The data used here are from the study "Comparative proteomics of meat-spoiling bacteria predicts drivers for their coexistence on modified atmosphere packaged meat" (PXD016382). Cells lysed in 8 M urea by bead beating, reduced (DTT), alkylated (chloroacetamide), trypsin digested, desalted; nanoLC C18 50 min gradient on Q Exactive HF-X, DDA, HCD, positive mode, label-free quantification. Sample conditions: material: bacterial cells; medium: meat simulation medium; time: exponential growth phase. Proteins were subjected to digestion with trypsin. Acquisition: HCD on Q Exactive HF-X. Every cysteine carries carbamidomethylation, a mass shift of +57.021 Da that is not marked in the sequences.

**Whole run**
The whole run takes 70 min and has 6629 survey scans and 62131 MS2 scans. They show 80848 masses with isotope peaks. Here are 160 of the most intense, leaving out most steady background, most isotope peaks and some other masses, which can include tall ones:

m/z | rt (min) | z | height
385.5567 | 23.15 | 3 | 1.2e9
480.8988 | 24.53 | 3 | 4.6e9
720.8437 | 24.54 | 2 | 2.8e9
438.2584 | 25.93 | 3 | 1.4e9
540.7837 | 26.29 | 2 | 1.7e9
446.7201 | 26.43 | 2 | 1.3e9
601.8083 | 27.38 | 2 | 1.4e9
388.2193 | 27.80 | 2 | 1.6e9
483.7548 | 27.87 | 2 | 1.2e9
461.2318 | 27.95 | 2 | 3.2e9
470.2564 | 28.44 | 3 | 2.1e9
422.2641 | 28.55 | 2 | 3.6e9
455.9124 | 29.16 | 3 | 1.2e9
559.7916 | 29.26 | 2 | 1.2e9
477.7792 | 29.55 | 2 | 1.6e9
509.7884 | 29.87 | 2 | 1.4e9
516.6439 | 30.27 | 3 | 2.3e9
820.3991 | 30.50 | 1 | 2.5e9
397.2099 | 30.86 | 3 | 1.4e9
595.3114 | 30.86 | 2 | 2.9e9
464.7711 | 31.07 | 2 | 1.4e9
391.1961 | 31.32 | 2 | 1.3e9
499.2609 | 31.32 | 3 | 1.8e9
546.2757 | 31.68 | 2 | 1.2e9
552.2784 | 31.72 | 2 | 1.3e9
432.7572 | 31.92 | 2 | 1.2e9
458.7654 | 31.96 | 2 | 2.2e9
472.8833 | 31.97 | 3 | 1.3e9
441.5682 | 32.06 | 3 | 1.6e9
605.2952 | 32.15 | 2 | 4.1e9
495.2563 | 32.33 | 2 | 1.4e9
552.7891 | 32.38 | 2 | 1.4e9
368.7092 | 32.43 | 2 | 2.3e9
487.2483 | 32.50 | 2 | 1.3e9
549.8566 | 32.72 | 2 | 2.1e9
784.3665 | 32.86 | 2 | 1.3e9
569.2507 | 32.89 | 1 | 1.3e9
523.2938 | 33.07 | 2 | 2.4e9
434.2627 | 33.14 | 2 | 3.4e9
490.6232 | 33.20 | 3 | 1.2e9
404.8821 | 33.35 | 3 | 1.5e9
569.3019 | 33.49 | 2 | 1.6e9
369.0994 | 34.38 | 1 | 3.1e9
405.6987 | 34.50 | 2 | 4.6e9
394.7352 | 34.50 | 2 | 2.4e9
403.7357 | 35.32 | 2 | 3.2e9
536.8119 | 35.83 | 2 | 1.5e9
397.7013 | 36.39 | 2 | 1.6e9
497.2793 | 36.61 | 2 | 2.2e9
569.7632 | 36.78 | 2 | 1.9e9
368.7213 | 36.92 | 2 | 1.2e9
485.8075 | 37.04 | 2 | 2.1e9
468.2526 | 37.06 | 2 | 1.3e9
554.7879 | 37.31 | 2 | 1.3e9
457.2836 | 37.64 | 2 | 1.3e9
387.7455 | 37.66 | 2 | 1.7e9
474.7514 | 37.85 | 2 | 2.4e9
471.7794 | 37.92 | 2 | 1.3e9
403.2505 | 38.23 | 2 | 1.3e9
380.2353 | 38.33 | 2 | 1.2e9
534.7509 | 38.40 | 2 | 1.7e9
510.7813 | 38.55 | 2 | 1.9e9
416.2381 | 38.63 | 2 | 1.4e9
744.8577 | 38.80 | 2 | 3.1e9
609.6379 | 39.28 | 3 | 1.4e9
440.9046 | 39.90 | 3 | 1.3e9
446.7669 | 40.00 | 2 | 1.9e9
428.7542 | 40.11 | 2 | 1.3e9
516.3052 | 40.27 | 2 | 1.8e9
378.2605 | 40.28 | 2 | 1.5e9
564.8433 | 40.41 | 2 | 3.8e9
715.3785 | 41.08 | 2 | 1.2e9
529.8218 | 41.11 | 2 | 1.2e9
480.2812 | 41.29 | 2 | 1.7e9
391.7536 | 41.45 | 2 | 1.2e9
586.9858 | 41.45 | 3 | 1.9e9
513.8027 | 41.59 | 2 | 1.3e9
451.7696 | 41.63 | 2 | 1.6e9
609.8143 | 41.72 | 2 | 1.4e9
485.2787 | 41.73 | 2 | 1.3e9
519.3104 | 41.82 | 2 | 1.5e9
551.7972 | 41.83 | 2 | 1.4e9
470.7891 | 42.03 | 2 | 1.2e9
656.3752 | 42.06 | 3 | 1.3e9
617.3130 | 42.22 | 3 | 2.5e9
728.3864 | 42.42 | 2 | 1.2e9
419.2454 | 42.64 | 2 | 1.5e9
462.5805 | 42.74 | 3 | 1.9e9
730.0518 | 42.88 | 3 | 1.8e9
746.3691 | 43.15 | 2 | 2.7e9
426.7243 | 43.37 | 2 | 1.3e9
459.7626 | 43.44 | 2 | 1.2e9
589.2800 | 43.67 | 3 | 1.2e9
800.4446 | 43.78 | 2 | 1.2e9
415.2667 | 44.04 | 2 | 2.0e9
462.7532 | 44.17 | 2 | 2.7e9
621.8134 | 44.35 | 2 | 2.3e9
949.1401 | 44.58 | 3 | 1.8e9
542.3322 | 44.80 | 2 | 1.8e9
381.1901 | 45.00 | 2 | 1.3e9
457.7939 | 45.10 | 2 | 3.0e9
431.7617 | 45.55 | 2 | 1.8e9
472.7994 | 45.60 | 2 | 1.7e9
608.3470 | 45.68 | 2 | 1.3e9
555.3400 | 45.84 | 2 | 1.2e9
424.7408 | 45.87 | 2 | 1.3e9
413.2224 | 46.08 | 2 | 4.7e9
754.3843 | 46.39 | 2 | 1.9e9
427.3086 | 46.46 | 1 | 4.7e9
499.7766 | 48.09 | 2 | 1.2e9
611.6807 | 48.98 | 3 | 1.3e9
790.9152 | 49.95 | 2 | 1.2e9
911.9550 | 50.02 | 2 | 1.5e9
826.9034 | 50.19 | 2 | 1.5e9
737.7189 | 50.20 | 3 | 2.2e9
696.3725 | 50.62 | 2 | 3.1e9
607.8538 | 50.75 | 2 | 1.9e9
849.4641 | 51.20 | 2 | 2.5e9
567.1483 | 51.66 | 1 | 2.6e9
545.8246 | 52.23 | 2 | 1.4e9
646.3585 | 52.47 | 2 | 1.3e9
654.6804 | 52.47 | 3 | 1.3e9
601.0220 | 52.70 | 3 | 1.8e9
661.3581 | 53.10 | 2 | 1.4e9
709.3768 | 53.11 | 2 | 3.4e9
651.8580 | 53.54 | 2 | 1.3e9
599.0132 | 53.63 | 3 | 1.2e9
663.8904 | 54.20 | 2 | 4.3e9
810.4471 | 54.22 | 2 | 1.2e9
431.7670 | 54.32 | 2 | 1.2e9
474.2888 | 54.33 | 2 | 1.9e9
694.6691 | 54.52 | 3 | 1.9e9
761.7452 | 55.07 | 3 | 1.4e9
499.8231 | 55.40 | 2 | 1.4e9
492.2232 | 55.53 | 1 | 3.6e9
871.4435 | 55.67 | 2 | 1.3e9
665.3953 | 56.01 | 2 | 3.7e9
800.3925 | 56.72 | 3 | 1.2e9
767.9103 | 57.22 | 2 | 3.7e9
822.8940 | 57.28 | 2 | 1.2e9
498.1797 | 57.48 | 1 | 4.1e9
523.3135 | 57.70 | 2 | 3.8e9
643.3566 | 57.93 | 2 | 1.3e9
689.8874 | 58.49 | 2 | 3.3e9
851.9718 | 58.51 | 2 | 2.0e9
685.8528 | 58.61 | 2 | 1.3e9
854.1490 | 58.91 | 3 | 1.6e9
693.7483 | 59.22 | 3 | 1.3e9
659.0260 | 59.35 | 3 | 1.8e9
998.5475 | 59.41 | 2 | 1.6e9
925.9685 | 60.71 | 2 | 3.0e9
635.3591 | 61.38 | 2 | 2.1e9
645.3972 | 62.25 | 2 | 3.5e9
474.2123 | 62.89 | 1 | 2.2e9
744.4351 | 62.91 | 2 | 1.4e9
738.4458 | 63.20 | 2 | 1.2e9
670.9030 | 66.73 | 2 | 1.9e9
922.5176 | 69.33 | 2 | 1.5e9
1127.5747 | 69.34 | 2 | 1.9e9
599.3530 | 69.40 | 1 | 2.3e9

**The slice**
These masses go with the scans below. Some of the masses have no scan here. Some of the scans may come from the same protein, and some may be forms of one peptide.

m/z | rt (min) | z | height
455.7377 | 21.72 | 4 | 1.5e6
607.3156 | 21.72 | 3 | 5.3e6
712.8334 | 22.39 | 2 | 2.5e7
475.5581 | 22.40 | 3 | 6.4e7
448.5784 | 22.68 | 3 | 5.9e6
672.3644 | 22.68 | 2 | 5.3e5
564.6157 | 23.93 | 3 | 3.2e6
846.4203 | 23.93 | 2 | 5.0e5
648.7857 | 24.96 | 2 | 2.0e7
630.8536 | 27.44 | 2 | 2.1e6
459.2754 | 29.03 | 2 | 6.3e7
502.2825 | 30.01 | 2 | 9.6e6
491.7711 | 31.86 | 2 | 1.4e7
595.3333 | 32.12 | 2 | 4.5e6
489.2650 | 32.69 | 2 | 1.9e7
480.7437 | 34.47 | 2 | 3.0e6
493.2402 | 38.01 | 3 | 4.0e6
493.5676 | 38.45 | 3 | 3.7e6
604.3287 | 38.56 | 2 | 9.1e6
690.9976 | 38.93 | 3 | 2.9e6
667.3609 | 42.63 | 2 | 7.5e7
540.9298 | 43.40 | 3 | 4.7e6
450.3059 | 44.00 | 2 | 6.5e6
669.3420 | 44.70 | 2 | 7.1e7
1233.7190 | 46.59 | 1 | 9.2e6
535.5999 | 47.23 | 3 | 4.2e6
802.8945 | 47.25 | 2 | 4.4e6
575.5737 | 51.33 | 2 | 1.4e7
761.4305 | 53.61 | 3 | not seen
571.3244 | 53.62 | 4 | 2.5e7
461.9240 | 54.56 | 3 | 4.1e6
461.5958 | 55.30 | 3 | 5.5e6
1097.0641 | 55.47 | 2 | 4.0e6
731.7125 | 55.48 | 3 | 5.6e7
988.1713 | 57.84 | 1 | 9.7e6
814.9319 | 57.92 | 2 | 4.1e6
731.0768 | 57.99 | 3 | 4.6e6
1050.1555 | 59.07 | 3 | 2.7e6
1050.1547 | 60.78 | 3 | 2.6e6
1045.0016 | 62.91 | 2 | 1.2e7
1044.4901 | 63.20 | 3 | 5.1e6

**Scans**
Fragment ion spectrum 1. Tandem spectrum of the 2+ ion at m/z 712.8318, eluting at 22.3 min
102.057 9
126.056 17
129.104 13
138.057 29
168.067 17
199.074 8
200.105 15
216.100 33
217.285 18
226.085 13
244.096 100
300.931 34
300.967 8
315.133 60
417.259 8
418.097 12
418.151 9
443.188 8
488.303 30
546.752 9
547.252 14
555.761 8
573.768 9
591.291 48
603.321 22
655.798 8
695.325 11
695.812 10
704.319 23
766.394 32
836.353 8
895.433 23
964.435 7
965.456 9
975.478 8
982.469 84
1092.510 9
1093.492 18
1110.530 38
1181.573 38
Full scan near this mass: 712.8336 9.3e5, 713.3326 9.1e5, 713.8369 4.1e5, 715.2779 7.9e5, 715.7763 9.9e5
Fragment assignments:
y3 +NRK 417.259
y4 +A 488.303
y5 +D 603.321
y6 +Y 766.394
y7 +E 895.433
y8 +S 982.469
y9 +Q 1110.530
y9²⁺ 555.761
y10 +A 1181.573
y10²⁺ 591.291
y11²⁺ +E 655.798
b2 +NE 244.096
b3 +A 315.133
b4 +Q 443.188
y1-H2O 129.104
y8-H2O 964.435
y8-NH3 965.456
y9-H2O 1092.510
y9-NH3 1093.492
y9-H2O²⁺ 546.752
y9-NH3²⁺ 547.252
b2-H2O 226.085
a2 216.100
precursor-NH3²⁺ 704.319
internal AQ 200.105
imm(E) 102.057
Match: NEAQSEYDANRK
ID confidence: 0.99
Next best: nothing close

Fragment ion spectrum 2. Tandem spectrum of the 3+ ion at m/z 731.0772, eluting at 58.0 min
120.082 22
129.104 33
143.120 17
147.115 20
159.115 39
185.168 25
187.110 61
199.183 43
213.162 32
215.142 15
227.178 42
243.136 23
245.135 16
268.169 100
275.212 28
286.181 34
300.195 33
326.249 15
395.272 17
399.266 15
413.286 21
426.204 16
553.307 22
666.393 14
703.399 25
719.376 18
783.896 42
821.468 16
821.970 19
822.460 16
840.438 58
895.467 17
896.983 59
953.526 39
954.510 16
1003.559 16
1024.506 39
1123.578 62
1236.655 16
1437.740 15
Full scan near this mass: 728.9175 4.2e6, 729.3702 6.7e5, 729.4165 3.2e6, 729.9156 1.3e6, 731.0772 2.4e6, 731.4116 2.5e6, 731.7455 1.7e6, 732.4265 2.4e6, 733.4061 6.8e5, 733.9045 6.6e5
Fragment assignments:
y1 +K 147.115
y2 +K 275.212
y4 +YD 553.307
y5 +I 666.393
y7 +ND 895.467
y8 +E 1024.506
y9 +V 1123.578
y10 +I 1236.655
y12 +NS 1437.740
y12²⁺ 719.376
y13²⁺ +E 783.896
y14²⁺ +I 840.438
y15²⁺ +L 896.983
y16²⁺ +L 953.526
b2 +VS 187.110
b3 +V 286.181
b4 +L 399.266
y1-H2O 129.104
b3-H2O 268.169
a2 159.115
internal VL-CO 185.168
internal LL-CO 199.183
internal VL 213.162
internal IE-CO 215.142
internal LL 227.178
internal IE 243.136
internal SVL 300.195
internal VLL 326.249
Match: VSVLLIENSIVENDIYDKK
ID confidence: 0.99
Next best: nothing close

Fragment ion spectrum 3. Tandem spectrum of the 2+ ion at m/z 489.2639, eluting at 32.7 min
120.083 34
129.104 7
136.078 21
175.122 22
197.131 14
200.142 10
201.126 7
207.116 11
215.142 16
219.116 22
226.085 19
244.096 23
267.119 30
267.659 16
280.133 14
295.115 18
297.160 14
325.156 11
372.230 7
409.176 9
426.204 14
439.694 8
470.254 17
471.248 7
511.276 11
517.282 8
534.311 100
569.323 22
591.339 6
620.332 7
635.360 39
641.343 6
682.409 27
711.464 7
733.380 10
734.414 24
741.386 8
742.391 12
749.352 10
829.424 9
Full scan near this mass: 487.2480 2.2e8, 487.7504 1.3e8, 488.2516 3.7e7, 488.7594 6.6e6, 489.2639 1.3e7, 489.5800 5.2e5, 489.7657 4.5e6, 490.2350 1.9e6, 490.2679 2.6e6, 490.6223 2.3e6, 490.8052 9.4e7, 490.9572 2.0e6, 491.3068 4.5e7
Fragment assignments:
y1 +R 175.122
y4 +PVY 534.311
y4²⁺ 267.659
y5 +T 635.360
b2 +EN 244.096
y4-NH3 517.282
b2-H2O 226.085
b3-H2O 325.156
b4-H2O 426.204
internal PV 197.131
internal VT 201.126
imm(Y) 136.078
Match: ENVTPVYR
ID confidence: 0.99
Next best: nothing close

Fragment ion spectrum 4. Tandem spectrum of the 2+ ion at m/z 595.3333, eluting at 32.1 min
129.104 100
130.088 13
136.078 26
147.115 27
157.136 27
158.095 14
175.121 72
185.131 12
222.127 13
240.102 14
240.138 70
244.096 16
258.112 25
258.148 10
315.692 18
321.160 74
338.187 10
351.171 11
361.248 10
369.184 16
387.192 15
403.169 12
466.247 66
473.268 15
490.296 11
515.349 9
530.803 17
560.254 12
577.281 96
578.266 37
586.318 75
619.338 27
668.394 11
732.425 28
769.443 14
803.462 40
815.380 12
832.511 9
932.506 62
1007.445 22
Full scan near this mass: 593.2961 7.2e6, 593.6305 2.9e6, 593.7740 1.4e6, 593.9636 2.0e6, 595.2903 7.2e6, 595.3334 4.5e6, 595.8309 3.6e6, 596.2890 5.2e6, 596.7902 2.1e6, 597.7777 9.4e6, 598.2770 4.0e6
Fragment assignments:
y1 +K 147.115
y3 +TI 361.248
y4 +E 490.296
y5 +E 619.338
y6 +L 732.425
y7 +A 803.462
y8 +E 932.506
y9²⁺ +K 530.803
b2 +EK 258.148
b3 +E 387.192
y1-H2O 129.104
y1-NH3 130.088
y4-NH3 473.268
b2-H2O 240.138
b3-H2O 369.184
precursor-H2O²⁺ 586.318
Match: EKEALEETIK
ID confidence: 0.90
Next best: nothing close

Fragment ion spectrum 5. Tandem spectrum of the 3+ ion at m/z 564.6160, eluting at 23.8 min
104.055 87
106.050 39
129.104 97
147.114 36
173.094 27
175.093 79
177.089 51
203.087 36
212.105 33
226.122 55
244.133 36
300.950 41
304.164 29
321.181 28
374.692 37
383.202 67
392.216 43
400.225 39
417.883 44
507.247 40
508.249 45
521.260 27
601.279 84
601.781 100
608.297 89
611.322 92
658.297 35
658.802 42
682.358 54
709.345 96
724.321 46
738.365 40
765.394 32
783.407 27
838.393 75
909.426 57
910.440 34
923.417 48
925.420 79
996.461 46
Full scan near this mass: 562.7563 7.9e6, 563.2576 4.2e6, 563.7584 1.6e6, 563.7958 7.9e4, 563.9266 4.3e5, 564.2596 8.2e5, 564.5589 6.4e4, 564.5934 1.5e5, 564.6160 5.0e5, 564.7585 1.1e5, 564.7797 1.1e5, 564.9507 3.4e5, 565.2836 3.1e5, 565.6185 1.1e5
Fragment assignments:
y1 +K 147.114
y3 +SS 321.181
y4 +A 392.216
y5 +E 521.260
y6 +S 608.297
y7 +T 709.345
y8 +E 838.393
y9 +A 909.426
b4 400.225
b6 +PN 611.322
b7 +A 682.358
b8 +T 783.407
y1-H2O 129.104
b8-H2O 765.394
b8-H2O²⁺ 383.202
internal ATA-H2O 226.122
internal ATA 244.133
Match: KAEAPNATAETSEASSK
ID confidence: 0.99
Next best: nothing close

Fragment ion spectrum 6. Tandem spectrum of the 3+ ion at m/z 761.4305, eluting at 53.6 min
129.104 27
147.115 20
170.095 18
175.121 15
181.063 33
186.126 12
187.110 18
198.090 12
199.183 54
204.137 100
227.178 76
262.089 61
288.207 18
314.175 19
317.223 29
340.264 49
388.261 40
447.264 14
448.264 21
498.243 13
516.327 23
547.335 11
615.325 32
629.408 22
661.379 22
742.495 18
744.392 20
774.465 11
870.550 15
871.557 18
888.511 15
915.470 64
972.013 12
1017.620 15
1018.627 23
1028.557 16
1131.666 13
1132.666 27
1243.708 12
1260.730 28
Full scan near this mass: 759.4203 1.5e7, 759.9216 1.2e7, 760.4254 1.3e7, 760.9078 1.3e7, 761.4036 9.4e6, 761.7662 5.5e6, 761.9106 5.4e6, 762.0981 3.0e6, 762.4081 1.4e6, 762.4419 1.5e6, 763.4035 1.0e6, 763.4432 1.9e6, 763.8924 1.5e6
Fragment assignments:
y1 +R 175.121
y2 +I 288.207
y5 +IME 661.379
y6 +I 774.465
y7 +N 888.511
y15²⁺ 915.470
y16²⁺ +L 972.013
y17²⁺ +L 1028.557
b2 +IL 227.178
b3 +L 340.264
y10-NH3²⁺ 615.325
b7-H2O²⁺ 388.261
a2 199.183
Match: ILLLPKDENDDKNIIMEIR
ID confidence: 0.90
Next best: nothing close
Apparently also in the isolation window: NM(+15.99)QNFQLLQAIGK/2 at m/z 760.91, with y1 147.115, y2 204.137, b2 262.089, y3 317.223, y6 629.408, y7 742.495, y8 870.550, y9 1017.620, y10 1131.666

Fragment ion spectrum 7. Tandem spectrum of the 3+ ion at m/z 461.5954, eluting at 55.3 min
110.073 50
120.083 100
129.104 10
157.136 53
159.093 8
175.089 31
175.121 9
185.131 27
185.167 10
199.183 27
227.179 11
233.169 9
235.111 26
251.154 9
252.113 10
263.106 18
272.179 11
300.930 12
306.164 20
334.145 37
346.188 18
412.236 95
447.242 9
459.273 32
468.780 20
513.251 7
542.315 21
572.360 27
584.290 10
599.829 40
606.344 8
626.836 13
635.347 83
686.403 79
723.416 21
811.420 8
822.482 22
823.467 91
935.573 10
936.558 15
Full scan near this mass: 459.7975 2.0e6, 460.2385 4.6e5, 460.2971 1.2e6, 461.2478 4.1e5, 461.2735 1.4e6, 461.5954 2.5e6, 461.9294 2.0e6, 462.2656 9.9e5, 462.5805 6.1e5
Fragment assignments:
y1 +R 175.121
y3 +NG 346.188
y4 +I 459.273
y5 +L 572.360
y6 +N 686.403
y7 +H 823.467
y7²⁺ 412.236
y8 +I 936.558
y8²⁺ 468.780
y9²⁺ +F 542.315
y10²⁺ +D 599.829
y11²⁺ +A 635.347
b2 +IA 185.131
b7 811.420
y11-NH3²⁺ 626.836
a2 157.136
internal LI-CO 199.183
internal LI 227.179
internal DF-CO 235.111
internal IH 251.154
internal HN 252.113
internal DF 263.106
internal ADF 334.145
internal DFIH 513.251
imm(H) 110.073
imm(F) 120.083
Match: IADFIHNLINGR
ID confidence: 0.99
Next best: nothing close

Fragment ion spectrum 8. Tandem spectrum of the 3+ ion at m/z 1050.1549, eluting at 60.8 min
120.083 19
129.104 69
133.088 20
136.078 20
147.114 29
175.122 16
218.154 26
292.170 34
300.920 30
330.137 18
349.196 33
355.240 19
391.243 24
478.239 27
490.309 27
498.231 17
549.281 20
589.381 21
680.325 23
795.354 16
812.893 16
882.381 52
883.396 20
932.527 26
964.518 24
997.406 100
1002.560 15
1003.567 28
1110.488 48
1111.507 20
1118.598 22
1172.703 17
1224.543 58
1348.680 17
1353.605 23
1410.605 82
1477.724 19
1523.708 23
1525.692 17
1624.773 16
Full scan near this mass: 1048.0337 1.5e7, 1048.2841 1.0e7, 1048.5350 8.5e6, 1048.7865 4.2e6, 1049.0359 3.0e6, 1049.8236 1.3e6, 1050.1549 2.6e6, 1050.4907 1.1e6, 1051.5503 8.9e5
Fragment assignments:
y1 +K 147.114
y2 +A 218.154
y3 +M 349.196
y4 +E 478.239
y5 +A 549.281
y6 +M 680.325
y7 +D 795.354
y8 +S 882.381
y9 +D 997.406
y10 +L 1110.488
y11 +N 1224.543
y12 +E 1353.605
y13 +G 1410.605
y14 +L 1523.708
b2 +YK 292.170
b3 +V 391.243
b4 +V 490.309
b5 +V 589.381
b8 +DDI 932.527
b9 +A 1003.567
b10 +D 1118.598
b12 +TE 1348.680
b13 +E 1477.724
b14 +M(+15.99) 1624.773
b14²⁺ 812.893
y1-H2O 129.104
internal VDD 330.137
imm(Y) 136.078
Match: YKVVVDDIADTEEM(+15.99)LGENLDSDMAEMAK via the M+1 peak
ID confidence: 0.99
Next best: nothing close

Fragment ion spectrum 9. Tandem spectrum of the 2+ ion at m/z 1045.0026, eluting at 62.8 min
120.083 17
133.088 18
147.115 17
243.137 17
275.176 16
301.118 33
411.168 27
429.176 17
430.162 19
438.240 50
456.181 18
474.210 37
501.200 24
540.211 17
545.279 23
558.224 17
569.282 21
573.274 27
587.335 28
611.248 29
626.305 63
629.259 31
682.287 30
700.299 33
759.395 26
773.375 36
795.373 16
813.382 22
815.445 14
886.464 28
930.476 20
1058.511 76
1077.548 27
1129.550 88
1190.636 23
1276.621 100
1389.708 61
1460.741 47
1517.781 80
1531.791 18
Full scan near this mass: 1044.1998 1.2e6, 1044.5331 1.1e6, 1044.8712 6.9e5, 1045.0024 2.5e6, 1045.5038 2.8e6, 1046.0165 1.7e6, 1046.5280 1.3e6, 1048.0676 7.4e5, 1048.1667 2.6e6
Fragment assignments:
y1 +K 147.115
y2 +Q 275.176
y3 +Y 438.240
y4 +M 569.282
y5 +G 626.305
y6 +F 773.375
y7 +L 886.464
y9 +GD 1058.511
y10 +A 1129.550
y11 +F 1276.621
y12 +L 1389.708
y13 +A 1460.741
y14 +A 1531.791
b6 429.176
b7 +E 558.224
b8 +A 629.259
b9 +A 700.299
b10 +L 813.382
b6-H2O 411.168
b7-H2O 540.211
b8-H2O 611.248
b9-H2O 682.287
b10-H2O 795.373
internal AGGD 301.118
imm(F) 120.083
Match: GAAGGDEAALFAGDLFGMYQK
ID confidence: 0.99
Next best: nothing close
Apparently also in the isolation window: VGDGPFPTELFDEVGNQIR/2 at m/z 1045.53, with b6 573.274, y5 587.335, y7 815.445, y8 930.476, y9 1077.548, y10 1190.636, y13 1517.781

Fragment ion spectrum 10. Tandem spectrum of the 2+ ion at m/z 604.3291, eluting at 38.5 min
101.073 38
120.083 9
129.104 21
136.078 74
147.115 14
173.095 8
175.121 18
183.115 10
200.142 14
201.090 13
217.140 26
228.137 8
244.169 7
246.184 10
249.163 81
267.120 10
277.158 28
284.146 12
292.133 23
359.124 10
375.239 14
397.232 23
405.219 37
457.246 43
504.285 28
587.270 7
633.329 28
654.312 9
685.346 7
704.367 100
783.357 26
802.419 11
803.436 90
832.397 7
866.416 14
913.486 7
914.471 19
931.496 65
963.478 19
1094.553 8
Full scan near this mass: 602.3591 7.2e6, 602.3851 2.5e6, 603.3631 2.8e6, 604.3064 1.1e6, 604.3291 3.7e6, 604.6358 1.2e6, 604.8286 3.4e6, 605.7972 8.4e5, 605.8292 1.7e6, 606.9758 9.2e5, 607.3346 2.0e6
Fragment assignments:
y1 +R 175.121
y3 +TV 375.239
y5 +EE 633.329
y7 +VA 803.436
y8 +Q 931.496
y9 +Y 1094.553
b2 +LY 277.158
b3 +Q 405.219
b4 +V 504.285
b6 +AE 704.367
y8-H2O 913.486
y8-NH3 914.471
y8-H2O²⁺ 457.246
a2 249.163
internal AE-CO 173.095
internal QV-CO 200.142
internal AE 201.090
internal QV 228.137
internal YQ 292.133
imm(Q) 101.073
imm(Y) 136.078
Match: LYQVAEETVR
ID confidence: 0.99
Next best: nothing close

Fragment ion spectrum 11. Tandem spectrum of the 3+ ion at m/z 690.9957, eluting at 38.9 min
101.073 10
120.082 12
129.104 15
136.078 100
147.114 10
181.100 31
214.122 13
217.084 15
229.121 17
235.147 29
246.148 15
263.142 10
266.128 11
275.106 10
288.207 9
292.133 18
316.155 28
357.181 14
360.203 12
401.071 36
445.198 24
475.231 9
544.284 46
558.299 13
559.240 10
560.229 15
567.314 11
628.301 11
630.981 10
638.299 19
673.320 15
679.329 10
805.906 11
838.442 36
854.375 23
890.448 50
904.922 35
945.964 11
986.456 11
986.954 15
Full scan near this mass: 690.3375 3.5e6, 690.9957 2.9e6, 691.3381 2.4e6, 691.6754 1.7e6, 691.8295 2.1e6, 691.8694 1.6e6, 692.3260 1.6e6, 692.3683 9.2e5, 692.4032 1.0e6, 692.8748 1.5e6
Fragment assignments:
y3 +ANR 360.203
y4 +D 475.231
y5 +Y 638.299
y7 +SE 854.375
y15²⁺ 904.922
y16²⁺ +Y 986.456
b2 +VY 263.142
a2 235.147
internal DQI 357.181
imm(Q) 101.073
imm(Y) 136.078
y16²⁺ isotope 986.954
Match: VYDQIRNEAQSEYDANR
ID confidence: 0.90
Next best: nothing close

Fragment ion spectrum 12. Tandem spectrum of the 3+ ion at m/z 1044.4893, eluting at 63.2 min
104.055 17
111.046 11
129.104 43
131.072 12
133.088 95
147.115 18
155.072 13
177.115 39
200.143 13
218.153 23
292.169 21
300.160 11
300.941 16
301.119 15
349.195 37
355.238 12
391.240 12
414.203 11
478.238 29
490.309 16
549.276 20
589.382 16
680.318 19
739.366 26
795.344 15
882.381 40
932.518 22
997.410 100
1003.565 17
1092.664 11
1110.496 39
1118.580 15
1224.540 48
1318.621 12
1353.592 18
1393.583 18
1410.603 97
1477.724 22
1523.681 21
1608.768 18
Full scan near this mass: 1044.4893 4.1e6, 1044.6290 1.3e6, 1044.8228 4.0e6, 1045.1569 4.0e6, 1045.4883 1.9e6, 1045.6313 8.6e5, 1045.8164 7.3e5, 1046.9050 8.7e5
Fragment assignments:
y1 +K 147.115
y2 +A 218.153
y3 +M 349.195
y4 +E 478.238
y5 +A 549.276
y6 +M 680.318
y7 +D 795.344
y8 +S 882.381
y9 +D 997.410
y10 +L 1110.496
y11 +N 1224.540
y12 +E 1353.592
y13 +G 1410.603
y14 +L 1523.681
b2 +YK 292.169
b3 +V 391.240
b4 +V 490.309
b5 +V 589.382
b8 +DDI 932.518
b9 +A 1003.565
b10 +D 1118.580
b13 +TEE 1477.724
b13²⁺ 739.366
b14 +M 1608.768
y1-H2O 129.104
y2-H2O 200.143
y13-NH3 1393.583
internal DIA 300.160
internal GEN 301.119
internal LGEN 414.203
imm(M) 104.055
Match: YKVVVDDIADTEEMLGENLDSDMAEMAK
ID confidence: 0.99
Next best: nothing close

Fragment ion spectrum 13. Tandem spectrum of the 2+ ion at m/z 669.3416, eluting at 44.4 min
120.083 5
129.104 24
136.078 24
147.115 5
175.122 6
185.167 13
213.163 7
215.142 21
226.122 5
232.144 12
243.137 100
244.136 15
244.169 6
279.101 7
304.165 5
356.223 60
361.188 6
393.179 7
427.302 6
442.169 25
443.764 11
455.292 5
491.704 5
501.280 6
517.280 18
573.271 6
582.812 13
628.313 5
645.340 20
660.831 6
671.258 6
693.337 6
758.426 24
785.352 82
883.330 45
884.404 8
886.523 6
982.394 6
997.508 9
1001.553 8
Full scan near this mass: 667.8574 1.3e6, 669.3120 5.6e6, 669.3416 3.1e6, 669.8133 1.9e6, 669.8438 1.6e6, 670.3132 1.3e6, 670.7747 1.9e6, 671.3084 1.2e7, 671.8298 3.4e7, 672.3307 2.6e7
Fragment assignments:
y1 +R 175.122
y2 +G 232.144
y3 +E 361.188
y5 +GV 517.280
y6 +Q 645.340
y7 +L 758.426
y8 +K 886.523
y8²⁺ 443.764
y9 +D 1001.553
y9²⁺ 501.280
y10²⁺ +Y 582.812
b5 693.337
y6-NH3 628.313
b10-H2O²⁺ 573.271
precursor-NH3²⁺ 660.831
imm(Y) 136.078
Match: (+42.01)-MYDKLQGVEGR
ID confidence: 0.99
Next best: nothing close

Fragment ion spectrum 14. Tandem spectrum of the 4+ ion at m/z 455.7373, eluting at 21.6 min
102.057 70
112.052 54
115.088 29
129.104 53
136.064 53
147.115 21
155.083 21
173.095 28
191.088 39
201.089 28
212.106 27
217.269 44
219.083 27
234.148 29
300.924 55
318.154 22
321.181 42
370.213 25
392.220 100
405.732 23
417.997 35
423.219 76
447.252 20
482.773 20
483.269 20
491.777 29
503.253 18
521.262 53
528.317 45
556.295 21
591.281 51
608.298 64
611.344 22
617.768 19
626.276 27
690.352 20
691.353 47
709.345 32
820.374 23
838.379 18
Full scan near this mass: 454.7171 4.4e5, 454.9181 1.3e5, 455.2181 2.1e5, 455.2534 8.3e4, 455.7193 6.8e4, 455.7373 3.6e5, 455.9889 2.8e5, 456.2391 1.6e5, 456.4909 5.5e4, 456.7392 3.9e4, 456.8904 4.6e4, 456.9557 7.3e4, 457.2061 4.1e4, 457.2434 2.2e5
Compared with scan 5, this peptide measures about 128.09 Da heavier. Shared peaks include scan 5's y1, y3, y4, y5, y6, y7 and y8. Shifted by that mass: scan 5's b4 to 528.317 (b5 here).
Fragment assignments:
y1 +K 147.115
y2 +S 234.148
y3 +S 321.181
y4 +A 392.220
y5 +E 521.262
y6 +S 608.298
y7 +T 709.345
y8 +E 838.379
b2²⁺ +KK 129.104
b5 +AEA 528.317
b7²⁺ +PN 370.213
b8²⁺ +A 405.732
b10²⁺ +TA 491.777
b11²⁺ +E 556.295
y5-H2O 503.253
y8-H2O 820.374
b9-H2O²⁺ 447.252
b10-H2O²⁺ 482.773
b10-NH3²⁺ 483.269
internal AT-H2O 155.083
internal AT 173.095
internal AE 201.089
internal PN 212.106
imm(E) 102.057
Match: KKAEAPNATAETSEASSK
ID confidence: 0.99
Next best: nothing close

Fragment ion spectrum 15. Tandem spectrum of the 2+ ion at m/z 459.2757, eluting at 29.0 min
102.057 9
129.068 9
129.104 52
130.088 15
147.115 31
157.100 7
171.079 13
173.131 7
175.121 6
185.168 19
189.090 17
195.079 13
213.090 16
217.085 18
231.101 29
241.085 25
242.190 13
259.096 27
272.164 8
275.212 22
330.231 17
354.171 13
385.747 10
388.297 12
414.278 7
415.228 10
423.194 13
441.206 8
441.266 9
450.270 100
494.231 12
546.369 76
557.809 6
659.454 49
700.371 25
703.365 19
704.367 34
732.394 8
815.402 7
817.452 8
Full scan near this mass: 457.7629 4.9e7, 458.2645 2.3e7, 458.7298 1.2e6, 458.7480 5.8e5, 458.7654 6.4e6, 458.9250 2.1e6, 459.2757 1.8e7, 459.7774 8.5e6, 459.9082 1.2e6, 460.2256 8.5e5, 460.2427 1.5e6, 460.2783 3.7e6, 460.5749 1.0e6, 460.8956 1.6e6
Fragment assignments:
y1 +K 147.115
y2 +K 275.212
y3 +L 388.297
y5 +SA 546.369
y6 +L 659.454
y6²⁺ 330.231
b2 +EE 259.096
y1-H2O 129.104
y1-NH3 130.088
y7-H2O²⁺ 385.747
b2-H2O 241.085
b3-H2O 354.171
b4-H2O 441.206
a1 102.057
a2 231.101
precursor-H2O²⁺ 450.270
internal LK 242.190
internal LSA 272.164
Match: EELSALKK
ID confidence: 0.99
Next best: nothing close

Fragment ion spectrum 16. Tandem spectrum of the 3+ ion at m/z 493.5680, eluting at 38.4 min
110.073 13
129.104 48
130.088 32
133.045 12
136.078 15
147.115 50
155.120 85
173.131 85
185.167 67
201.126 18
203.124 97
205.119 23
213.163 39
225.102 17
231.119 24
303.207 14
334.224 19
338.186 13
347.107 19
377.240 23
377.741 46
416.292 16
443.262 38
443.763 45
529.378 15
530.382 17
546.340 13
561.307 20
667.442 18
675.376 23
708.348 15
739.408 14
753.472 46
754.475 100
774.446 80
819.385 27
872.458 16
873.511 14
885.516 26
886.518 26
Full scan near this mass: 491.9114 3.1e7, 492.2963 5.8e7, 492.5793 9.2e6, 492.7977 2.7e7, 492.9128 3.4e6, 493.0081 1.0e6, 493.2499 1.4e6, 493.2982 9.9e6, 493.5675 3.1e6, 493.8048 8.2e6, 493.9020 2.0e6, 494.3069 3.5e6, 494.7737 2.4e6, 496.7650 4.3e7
Fragment assignments:
y1 +K 147.115
y4 +DWL 561.307
y1-NH3 130.088
a2 201.126
Match: VEDDCWLDWLK
ID confidence: 0.20
Next best: SICEGLN(+0.98)GTFHSR, probability 0.15
Another sequence also explains some of the peaks.

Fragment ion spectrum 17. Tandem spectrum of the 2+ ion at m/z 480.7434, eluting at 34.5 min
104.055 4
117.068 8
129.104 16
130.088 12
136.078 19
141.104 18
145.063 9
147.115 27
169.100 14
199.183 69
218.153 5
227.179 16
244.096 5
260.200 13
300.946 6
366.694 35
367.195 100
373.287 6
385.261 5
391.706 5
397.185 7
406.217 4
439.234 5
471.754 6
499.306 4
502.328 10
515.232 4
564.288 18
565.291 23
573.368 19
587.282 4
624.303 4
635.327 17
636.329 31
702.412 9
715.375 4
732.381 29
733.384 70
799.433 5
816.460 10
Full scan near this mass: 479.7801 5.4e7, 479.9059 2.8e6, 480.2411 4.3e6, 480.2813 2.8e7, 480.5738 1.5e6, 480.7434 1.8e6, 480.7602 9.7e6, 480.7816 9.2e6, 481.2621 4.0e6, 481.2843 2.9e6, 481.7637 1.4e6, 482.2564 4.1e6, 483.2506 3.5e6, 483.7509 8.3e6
Fragment assignments:
y3 +PIR 385.261
y4 +N 499.306
imm(M) 104.055
Match: EAMENPIR via the M+1 peak
ID confidence: 0.45
Next best: nothing close

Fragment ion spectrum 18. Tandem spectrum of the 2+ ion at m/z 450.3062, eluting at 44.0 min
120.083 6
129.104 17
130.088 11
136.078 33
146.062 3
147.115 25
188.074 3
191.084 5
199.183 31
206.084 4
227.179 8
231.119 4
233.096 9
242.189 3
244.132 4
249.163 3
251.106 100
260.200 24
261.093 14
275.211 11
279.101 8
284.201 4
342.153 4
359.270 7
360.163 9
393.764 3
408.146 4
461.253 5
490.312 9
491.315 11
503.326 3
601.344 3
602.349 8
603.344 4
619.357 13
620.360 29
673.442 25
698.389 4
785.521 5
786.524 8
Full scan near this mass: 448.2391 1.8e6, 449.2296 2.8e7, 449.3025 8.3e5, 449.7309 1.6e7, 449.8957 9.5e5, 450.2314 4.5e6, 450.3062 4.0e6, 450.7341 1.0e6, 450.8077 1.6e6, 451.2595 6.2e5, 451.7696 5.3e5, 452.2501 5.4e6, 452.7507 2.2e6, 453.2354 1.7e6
Fragment assignments:
y1 +K 147.115
y2 +K 275.211
y4 +LD 503.326
y7 +LGL 786.524
y7²⁺ 393.764
b2 +LL 227.179
b3 +G 284.201
y1-H2O 129.104
y1-NH3 130.088
a2 199.183
Match: LLGLLDKK
ID confidence: 0.99
Next best: nothing close
Apparently also in the isolation window: DYEMVLK/2 at m/z 449.23, with y2 260.200, b2 279.101, y3 359.270, b3 408.146, y4 490.312, y5 619.357

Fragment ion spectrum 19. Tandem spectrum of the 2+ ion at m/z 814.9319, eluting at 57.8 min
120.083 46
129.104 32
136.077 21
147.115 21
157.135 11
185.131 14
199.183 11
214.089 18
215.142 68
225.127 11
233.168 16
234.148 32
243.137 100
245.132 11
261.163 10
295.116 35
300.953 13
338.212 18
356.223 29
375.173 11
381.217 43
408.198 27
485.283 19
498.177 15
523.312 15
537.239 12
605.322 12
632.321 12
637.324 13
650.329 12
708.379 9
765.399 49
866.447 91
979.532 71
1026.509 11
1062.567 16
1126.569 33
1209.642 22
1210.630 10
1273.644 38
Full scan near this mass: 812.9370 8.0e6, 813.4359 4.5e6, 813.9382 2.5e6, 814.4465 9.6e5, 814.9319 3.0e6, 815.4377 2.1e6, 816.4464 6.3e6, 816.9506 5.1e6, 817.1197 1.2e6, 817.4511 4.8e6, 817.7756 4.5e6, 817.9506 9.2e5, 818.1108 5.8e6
Fragment assignments:
y1 +K 147.115
y2 +S 234.148
y3 +F 381.217
y6 +NNV 708.379
y7 +G 765.399
y8 +T 866.447
y9 +I 979.532
y10 +M(+15.99) 1126.569
y11 +F 1273.644
y11²⁺ 637.324
b2 +EI 243.137
b3 +I 356.223
b5 +FM(+15.99) 650.329
y1-H2O 129.104
y10-CH4SO 1062.567
y11-CH4SO 1209.642
y11-CH4SO²⁺ 605.322
b2-H2O 225.127
b3-H2O 338.212
b4-H2O 485.283
b5-H2O 632.321
a2 215.142
internal IF-CO 233.168
internal IF 261.163
internal FM(+15.99) 295.116
internal IFM(+15.99) 408.198
imm(F) 120.083
Match: EIIFM(+15.99)ITGNNVFSK
ID confidence: 0.99
Next best: nothing close

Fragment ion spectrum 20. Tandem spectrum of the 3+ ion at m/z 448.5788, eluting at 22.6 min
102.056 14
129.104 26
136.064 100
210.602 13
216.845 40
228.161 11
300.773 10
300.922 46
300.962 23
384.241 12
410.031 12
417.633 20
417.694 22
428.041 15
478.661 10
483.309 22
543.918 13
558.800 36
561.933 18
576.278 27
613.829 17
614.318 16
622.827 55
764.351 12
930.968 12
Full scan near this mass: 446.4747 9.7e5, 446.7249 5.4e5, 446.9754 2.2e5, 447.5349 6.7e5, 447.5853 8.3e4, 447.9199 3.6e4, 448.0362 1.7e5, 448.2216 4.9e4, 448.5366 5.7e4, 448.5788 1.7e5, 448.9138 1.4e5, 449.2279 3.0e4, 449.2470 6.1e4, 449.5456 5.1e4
Fragment assignments:
y5 576.278
y7 +ST 764.351
y10²⁺ +RVP 558.800
y11²⁺ +Q 622.827
b3 +VQR 384.241
b4 +V 483.309
y11-H2O²⁺ 613.829
y11-NH3²⁺ 614.318
imm(E) 102.056
Match: VQRVPSTESQGR
ID confidence: 0.99
Next best: nothing close

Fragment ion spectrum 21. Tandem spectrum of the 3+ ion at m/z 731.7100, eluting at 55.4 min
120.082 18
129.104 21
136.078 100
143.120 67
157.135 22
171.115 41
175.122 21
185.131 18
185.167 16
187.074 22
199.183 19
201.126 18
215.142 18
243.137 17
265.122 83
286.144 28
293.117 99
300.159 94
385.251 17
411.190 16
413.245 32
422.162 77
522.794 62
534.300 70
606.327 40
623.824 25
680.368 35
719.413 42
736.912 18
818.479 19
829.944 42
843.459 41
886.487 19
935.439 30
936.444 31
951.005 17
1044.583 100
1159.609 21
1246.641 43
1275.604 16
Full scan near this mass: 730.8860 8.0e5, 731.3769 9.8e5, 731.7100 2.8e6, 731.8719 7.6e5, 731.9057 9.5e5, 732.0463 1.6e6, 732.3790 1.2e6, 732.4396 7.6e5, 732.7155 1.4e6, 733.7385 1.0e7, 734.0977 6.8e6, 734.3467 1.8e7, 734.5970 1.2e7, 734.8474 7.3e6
Fragment assignments:
y1 +R 175.122
y5 606.327
y6 +I 719.413
y7 +V 818.479
y9 +PE 1044.583
y9²⁺ 522.794
y10 +D 1159.609
y11 +S 1246.641
y11²⁺ 623.824
y12²⁺ +L 680.368
y13²⁺ +L 736.912
y15²⁺ +GE 829.944
y16²⁺ +L 886.487
y17²⁺ +E 951.005
b2 +YE 293.117
b3 +E 422.162
a2 265.122
internal LG-CO 143.120
internal LG 171.115
internal GE 187.074
internal LS 201.126
internal EL-CO 215.142
internal EL 243.137
internal ELG 300.159
internal LGEL 413.245
imm(Y) 136.078
Match: YEELGELLSDPEVISDTKR
ID confidence: 0.99
Next best: nothing close

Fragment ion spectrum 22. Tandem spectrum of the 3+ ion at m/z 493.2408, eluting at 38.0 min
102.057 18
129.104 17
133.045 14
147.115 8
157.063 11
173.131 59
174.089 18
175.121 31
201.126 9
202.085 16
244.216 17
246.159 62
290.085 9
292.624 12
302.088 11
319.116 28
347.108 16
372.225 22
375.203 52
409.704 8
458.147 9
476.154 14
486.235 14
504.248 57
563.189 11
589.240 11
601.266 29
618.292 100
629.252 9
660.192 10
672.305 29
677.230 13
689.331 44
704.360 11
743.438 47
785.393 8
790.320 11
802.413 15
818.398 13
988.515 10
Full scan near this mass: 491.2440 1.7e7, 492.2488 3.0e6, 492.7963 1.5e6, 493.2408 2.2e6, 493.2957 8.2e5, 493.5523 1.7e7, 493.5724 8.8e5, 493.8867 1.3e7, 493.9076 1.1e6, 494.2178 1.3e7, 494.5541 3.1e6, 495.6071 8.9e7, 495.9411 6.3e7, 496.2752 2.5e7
Fragment assignments:
y1 +R 175.121
y6 704.360
y7 +N 818.398
y7²⁺ 409.704
y9 +GL 988.515
b2 +SI 201.126
a2 173.131
imm(E) 102.057
imm(C(cam)) 133.045
Match: SICEGLNGTFHSR
ID confidence: 0.90
Next best: nothing close

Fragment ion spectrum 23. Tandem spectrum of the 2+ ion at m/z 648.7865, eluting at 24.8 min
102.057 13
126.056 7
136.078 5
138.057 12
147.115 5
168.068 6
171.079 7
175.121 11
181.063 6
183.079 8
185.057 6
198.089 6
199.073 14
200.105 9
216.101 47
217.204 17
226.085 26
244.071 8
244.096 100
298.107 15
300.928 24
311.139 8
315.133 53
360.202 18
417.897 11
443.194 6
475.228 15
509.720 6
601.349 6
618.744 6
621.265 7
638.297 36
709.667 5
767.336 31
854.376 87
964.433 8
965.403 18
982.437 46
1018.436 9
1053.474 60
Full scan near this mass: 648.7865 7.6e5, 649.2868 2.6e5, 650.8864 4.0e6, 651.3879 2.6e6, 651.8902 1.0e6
Against scan 1, the neutral mass is about 128.09 Da lighter. Recurring here: that scan's b2, b3 and b4. Shifted by that mass: scan 1's y4 to 360.202 (y3 here), y5 to 475.228 (y4 here), y6 to 638.297 (y5 here), y7 to 767.336 (y6 here), y8 to 854.376 (y7 here).
Fragment assignments:
y1 +R 175.121
y3 +AN 360.202
y4 +D 475.228
y5 +Y 638.297
y6 +E 767.336
y7 +S 854.376
y8 +Q 982.437
y9 +A 1053.474
b2 +NE 244.096
b3 +A 315.133
b4 +Q 443.194
y5-NH3 621.265
y5-NH3²⁺ 311.139
y8-H2O 964.433
y8-NH3 965.403
b2-H2O 226.085
b3-NH3 298.107
a2 216.101
internal AQ 200.105
imm(E) 102.057
imm(Y) 136.078
Match: NEAQSEYDANR
ID confidence: 0.99
Next best: nothing close

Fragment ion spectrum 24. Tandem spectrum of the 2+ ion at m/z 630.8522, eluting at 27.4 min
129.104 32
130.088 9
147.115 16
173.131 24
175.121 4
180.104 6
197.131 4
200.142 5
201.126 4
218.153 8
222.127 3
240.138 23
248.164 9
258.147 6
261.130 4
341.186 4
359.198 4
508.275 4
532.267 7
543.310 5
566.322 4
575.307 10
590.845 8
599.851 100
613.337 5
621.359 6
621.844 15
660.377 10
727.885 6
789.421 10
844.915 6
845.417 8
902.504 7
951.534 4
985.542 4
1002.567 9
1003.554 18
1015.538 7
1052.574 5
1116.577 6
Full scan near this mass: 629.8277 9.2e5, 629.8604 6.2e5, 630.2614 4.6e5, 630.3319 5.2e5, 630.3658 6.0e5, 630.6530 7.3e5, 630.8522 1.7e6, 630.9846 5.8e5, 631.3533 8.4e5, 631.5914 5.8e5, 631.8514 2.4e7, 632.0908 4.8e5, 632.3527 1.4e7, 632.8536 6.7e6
Fragment assignments:
y1 +K 147.115
y2 +A 218.153
y6 660.377
y7 +E 789.421
y8 +L 902.504
y9 +T 1003.554
b2 +EK 258.147
b3 +T 359.198
y1-H2O 129.104
y1-NH3 130.088
y2-H2O 200.142
y2-NH3 201.126
y9-H2O 985.542
b2-H2O 240.138
b3-H2O 341.186
precursor-H2O²⁺ 621.844
Match: EKTLESQNLAK
ID confidence: 0.99
Next best: nothing close

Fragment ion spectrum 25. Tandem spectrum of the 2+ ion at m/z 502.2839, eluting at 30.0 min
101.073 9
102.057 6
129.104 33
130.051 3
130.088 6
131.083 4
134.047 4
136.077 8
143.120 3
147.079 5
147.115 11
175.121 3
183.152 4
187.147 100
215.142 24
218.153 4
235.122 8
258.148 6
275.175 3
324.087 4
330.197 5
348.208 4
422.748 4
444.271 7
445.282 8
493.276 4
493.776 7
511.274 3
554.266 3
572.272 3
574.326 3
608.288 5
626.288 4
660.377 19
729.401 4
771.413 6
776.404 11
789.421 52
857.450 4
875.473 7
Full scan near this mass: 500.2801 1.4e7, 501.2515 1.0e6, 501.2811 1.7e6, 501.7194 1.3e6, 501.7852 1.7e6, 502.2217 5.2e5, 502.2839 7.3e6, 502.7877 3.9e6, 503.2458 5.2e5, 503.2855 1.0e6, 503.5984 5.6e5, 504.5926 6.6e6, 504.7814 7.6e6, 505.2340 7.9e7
Against scan 24, this peptide measures about 257.14 Da lighter. The peaks in common include scan 24's y1, y2, y6 and y7.
Fragment assignments:
y1 +K 147.115
y2 +A 218.153
y4 +NL 445.282
y6 +SQ 660.377
y7 +E 789.421
b2 +TL 215.142
b8 857.450
y1-H2O 129.104
y1-NH3 130.088
y7-H2O 771.413
a2 187.147
precursor-H2O²⁺ 493.276
imm(Q) 101.073
imm(E) 102.057
Match: TLESQNLAK
ID confidence: 0.99
Next best: nothing close

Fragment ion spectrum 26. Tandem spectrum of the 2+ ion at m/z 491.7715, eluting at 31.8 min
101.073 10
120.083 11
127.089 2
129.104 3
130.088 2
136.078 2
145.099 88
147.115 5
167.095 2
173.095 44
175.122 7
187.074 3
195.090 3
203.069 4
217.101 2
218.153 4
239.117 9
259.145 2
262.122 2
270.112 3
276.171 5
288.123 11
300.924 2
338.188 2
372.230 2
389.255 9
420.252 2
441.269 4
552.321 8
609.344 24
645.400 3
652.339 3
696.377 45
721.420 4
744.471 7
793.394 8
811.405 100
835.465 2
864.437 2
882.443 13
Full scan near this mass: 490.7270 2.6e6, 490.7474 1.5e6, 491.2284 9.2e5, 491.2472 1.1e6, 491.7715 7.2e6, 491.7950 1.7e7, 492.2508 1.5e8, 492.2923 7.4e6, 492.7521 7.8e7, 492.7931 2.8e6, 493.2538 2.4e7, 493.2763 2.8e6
Fragment assignments:
y1 +K 147.115
y4 +ATT 420.252
y7 +STI 721.420
y8 +N 835.465
b2 +FN 262.122
y1-H2O 129.104
y1-NH3 130.088
imm(F) 120.083
Match: FNSTIATTK
ID confidence: 0.90
Next best: nothing close
Apparently also in the isolation window: TADSGYLTR/2 at m/z 492.25, with b2 173.095, y1 175.122, y2 276.171, b3 288.123, y3 389.255, y4 552.321, y5 609.344, y6 696.377, y7 811.405, y8 882.443

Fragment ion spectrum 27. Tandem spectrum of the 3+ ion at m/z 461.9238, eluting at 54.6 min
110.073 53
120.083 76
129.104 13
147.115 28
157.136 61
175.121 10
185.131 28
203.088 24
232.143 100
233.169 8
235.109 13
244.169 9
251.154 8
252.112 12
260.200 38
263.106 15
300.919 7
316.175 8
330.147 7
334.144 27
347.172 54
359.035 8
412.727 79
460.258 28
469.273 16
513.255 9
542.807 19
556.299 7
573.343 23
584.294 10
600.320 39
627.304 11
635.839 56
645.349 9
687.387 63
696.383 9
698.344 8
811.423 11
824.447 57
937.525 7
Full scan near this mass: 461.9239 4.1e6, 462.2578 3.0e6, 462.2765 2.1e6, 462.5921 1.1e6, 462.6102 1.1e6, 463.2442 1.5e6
Against scan 7, this peptide measures about 0.99 Da heavier. Recurring here: that scan's b2, b7 and y1. Moved by the same mass: scan 7's y3 to 347.172, y4 to 460.258, y5 to 573.343, y6 to 687.387, y7 to 824.447.
Fragment assignments:
y1 +R 175.121
y2 +G 232.143
y3 +N(+0.98) 347.172
y4 +I 460.258
y5 +L 573.343
y6 +N 687.387
y7 +H 824.447
y7²⁺ 412.727
y8 +I 937.525
y8²⁺ 469.273
y9²⁺ +F 542.807
y10²⁺ +D 600.320
y11²⁺ +A 635.839
b2 +IA 185.131
b7 811.423
y3-NH3 330.147
a2 157.136
internal DF-CO 235.109
internal IH 251.154
internal HN 252.112
internal DF 263.106
internal ADF 334.144
internal DFIH 513.255
imm(H) 110.073
imm(F) 120.083
Match: IADFIHNLIN(+0.98)GR
ID confidence: 0.99
Next best: nothing close

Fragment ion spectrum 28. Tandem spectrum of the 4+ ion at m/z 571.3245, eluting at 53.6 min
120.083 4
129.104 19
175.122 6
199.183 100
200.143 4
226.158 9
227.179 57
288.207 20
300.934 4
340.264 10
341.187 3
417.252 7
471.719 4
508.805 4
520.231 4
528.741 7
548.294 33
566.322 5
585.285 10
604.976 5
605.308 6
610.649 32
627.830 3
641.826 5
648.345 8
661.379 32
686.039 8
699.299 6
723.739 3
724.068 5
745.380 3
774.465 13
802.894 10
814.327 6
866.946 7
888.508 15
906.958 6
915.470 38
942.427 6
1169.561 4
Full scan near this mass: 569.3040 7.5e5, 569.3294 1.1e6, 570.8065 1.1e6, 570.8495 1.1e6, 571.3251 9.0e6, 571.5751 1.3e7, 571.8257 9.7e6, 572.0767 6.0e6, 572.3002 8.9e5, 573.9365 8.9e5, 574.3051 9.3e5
Same neutral mass as scan 6, in a different charge state and at about the same time. The peaks in common include scan 6's b2, b3, y1, y2, y5, y6, y7 and y15²⁺.
Fragment assignments:
y1 +R 175.122
y2 +I 288.207
y3 +E 417.252
y4 +M 548.294
y5 +I 661.379
y6 +I 774.465
y7 +N 888.508
y8²⁺ +K 508.805
y9²⁺ +D 566.322
y12²⁺ +END 745.380
y13²⁺ +D 802.894
y14²⁺ +K 866.946
y15²⁺ +P 915.470
y15³⁺ 610.649
y16³⁺ +L 648.345
y17³⁺ +L 686.039
y18³⁺ +L 723.739
b2 +IL 227.179
b3 +L 340.264
y15-NH3²⁺ 906.958
a2 199.183
internal PK 226.158
internal PKD 341.187
y18³⁺ isotope 724.068
Match: ILLLPKDENDDKNIIMEIR
ID confidence: 0.99
Next best: nothing close

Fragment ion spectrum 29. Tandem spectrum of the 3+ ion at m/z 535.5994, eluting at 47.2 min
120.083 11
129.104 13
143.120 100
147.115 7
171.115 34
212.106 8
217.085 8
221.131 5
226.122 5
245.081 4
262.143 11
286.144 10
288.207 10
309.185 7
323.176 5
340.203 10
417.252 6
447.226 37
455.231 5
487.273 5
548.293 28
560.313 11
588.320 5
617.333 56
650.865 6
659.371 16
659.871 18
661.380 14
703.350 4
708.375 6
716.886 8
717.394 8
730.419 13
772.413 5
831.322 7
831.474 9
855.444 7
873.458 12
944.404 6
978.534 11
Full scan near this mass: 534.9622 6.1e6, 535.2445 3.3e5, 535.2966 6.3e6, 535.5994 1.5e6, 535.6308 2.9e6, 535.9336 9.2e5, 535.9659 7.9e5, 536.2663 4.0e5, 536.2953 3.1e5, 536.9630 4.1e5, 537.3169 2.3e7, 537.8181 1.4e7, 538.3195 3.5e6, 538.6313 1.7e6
Compared with scan 28, this peptide measures about 677.49 Da lighter. Recurring here: scan 28's y2, y3, y4 and y5.
Fragment assignments:
y2 +IR 288.207
y3 +E 417.252
y4 +M 548.293
y5 +I 661.380
b2 +DE 245.081
b7 831.322
b8 +I 944.404
a2 217.085
Match: DENDDKNIIMEIR
ID confidence: 0.99
Next best: nothing close
Apparently also in the isolation window: GIDPNKFTIGIGQDK/3 at m/z 534.96, with y1 147.115, b2 171.115, y2 262.143, b3 286.144, y4 447.226, y5 560.313, y6 617.333, y7 730.419, b7 772.413, b8 873.458, y9 978.534

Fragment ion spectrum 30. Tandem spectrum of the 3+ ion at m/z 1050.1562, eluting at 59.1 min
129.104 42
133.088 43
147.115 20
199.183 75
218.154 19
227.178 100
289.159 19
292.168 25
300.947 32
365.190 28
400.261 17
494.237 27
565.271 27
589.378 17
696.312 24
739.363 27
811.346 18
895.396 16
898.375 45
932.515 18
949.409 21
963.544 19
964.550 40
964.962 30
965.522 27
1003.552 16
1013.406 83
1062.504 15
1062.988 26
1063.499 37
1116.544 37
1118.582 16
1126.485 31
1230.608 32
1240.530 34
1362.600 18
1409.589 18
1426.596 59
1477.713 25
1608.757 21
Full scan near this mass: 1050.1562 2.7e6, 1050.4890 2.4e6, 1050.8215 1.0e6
Fragment assignments:
y1 +K 147.115
y2 +A 218.154
y3 +M(+15.99) 365.190
y4 +E 494.237
y5 +A 565.271
y6 +M 696.312
y7 +D 811.346
y8 +S 898.375
y9 +D 1013.406
y10 +L 1126.485
y11 +N 1240.530
y13 +GE 1426.596
b2 +YK 292.168
b5 +VVV 589.378
b8 +DDI 932.515
b9 +A 1003.552
b10 +D 1118.582
b13 +TEE 1477.713
b13²⁺ 739.363
b14 +M 1608.757
y1-H2O 129.104
y13-CH4SO 1362.600
y13-NH3 1409.589
b20-H2O²⁺ 1116.544
Match: YKVVVDDIADTEEMLGENLDSDMAEM(+15.99)AK via the M+1 peak
ID confidence: 0.99
Next best: nothing close

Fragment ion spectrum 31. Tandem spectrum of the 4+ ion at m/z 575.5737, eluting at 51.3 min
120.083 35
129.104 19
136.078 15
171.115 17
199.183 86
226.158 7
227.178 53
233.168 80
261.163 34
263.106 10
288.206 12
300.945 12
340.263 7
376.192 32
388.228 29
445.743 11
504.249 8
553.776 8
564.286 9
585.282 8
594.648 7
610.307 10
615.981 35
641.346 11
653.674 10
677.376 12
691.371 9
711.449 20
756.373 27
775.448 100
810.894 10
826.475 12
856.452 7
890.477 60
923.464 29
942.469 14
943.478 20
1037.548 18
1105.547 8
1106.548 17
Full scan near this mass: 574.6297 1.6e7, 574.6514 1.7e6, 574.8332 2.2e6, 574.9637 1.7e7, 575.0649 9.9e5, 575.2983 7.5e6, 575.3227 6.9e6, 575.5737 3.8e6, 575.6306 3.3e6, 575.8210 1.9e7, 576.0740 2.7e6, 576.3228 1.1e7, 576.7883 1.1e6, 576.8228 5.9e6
Fragment assignments:
y2 +IR 288.206
y4 +M(+15.99)E 564.286
y5 +I 677.376
y13²⁺ 810.894
y15²⁺ +PK 923.464
y15³⁺ 615.981
y16³⁺ +L 653.674
y17³⁺ +L 691.371
b2 +IL 227.178
b3 +L 340.263
a2 199.183
Match: ILLLPKDENDDKNIIM(+15.99)EIR via the M+1 peak
ID confidence: 0.90
Next best: nothing close

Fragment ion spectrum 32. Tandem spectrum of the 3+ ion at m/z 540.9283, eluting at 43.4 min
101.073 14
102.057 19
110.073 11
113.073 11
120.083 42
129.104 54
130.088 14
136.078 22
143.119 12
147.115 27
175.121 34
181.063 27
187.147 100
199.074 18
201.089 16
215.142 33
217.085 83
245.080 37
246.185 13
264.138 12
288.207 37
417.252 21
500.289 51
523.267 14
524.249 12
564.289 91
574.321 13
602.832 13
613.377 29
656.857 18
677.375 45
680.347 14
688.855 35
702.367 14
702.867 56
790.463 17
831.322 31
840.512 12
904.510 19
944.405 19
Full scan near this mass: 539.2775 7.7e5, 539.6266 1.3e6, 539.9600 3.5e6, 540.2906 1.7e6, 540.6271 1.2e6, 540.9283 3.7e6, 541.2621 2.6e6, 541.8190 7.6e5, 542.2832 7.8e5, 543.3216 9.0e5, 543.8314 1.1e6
Compared with scan 29, this peptide measures about 15.99 Da heavier. Recurring here: that scan's b2, b7, b8, y2 and y3. Moved by the same mass: that scan's y4 to 564.289, y5 to 677.375.
Fragment assignments:
y1 +R 175.121
y2 +I 288.207
y3 +E 417.252
y4 +M(+15.99) 564.289
y5 +I 677.375
y6 +I 790.463
y7 +N 904.510
y9²⁺ +DK 574.321
y11²⁺ +ND 688.855
b2 +DE 245.080
b7 831.322
b8 +I 944.405
y4-CH4SO 500.289
y5-CH4SO 613.377
y11-CH4SO²⁺ 656.857
y11-NH3²⁺ 680.347
a2 217.085
imm(E) 102.057
Match: DENDDKNIIM(+15.99)EIR
ID confidence: 0.99
Next best: nothing close

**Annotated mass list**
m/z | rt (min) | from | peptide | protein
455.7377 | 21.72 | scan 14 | KKAEAPNATAETSEASSK | HDIG domain-containing protein (A0AAW9JTQ0)
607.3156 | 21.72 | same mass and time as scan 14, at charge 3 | KKAEAPNATAETSEASSK | HDIG domain-containing protein (A0AAW9JTQ0)
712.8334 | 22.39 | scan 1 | NEAQSEYDANRK | prfA
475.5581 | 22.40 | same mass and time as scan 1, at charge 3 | NEAQSEYDANRK | prfA
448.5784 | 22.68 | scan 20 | VQRVPSTESQGR | prfA
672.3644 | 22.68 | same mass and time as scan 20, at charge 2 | VQRVPSTESQGR | prfA
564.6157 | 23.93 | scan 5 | KAEAPNATAETSEASSK | HDIG domain-containing protein (A0AAW9JTQ0)
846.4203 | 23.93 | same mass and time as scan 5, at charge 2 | KAEAPNATAETSEASSK | HDIG domain-containing protein (A0AAW9JTQ0)
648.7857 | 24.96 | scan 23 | NEAQSEYDANR | prfA
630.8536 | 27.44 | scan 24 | EKTLESQNLAK | HDIG domain-containing protein (A0AAW9JTQ0)
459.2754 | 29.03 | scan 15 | EELSALKK | prfA
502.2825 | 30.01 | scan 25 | TLESQNLAK | HDIG domain-containing protein (A0AAW9JTQ0)
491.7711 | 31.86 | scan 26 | FNSTIATTK | HDIG domain-containing protein (A0AAW9JTQ0)
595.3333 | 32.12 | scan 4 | EKEALEETIK | prfA
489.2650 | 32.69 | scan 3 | ENVTPVYR | HDIG domain-containing protein (A0AAW9JTQ0)
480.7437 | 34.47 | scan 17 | EAMENPIR via the M+1 peak (only a guess) | HDIG domain-containing protein (A0AAW9JTQ0), if the peptide is right
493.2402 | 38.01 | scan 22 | SICEGLNGTFHSR | HDIG domain-containing protein (A0AAW9JTQ0)
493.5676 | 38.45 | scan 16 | VEDDCWLDWLK (only a guess) | -
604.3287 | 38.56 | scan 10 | LYQVAEETVR | HDIG domain-containing protein (A0AAW9JTQ0)
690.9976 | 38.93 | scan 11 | VYDQIRNEAQSEYDANR | prfA
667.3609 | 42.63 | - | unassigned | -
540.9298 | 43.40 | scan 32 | DENDDKNIIM(+15.99)EIR | prfA
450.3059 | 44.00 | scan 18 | LLGLLDKK | HDIG domain-containing protein (A0AAW9JTQ0)
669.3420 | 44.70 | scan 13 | (+42.01)-MYDKLQGVEGR | prfA
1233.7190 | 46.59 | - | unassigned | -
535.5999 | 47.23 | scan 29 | DENDDKNIIMEIR | prfA
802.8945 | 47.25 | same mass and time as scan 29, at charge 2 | DENDDKNIIMEIR | prfA
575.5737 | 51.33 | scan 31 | ILLLPKDENDDKNIIM(+15.99)EIR via the M+1 peak | prfA
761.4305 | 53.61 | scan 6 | ILLLPKDENDDKNIIMEIR | prfA
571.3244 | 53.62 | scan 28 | ILLLPKDENDDKNIIMEIR | prfA
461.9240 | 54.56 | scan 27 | IADFIHNLIN(+0.98)GR | HDIG domain-containing protein (A0AAW9JTQ0)
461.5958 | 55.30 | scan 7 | IADFIHNLINGR | HDIG domain-containing protein (A0AAW9JTQ0)
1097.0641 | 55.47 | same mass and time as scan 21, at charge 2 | YEELGELLSDPEVISDTKR | prfA
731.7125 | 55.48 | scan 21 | YEELGELLSDPEVISDTKR | prfA
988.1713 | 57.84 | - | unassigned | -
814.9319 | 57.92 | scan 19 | EIIFM(+15.99)ITGNNVFSK | prfA
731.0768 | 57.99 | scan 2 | VSVLLIENSIVENDIYDKK | HDIG domain-containing protein (A0AAW9JTQ0)
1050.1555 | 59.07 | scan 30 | YKVVVDDIADTEEMLGENLDSDMAEM(+15.99)AK via the M+1 peak | prfA
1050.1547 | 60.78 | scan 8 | YKVVVDDIADTEEM(+15.99)LGENLDSDMAEMAK via the M+1 peak | prfA
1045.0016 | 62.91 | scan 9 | GAAGGDEAALFAGDLFGMYQK | prfA
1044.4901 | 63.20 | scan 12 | YKVVVDDIADTEEMLGENLDSDMAEMAK | prfA

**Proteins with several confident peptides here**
- Scans 1, 4, 6, 8, 9, 11, 12, 13, 15, 19, 20, 21, 23, 28, 29, 30, 31 and 32: 13 peptides of Peptide chain release factor 1 (prfA, A0AAW9K1R5). These scans cover residues 1-30, 51-136, 160-173, 183-194 and 276-293 of its 358 residues.
- Scans 2, 3, 5, 7, 10, 14, 18, 22, 24, 25, 26 and 27: 11 peptides of HDIG domain-containing protein (RAK27_04860, A0AAW9JTQ0). These scans cover residues 45-54, 63-90, 112-129, 216-234, 275-282, 664-675 and 697-709 of its 723 residues. Scan 17 may belong here too.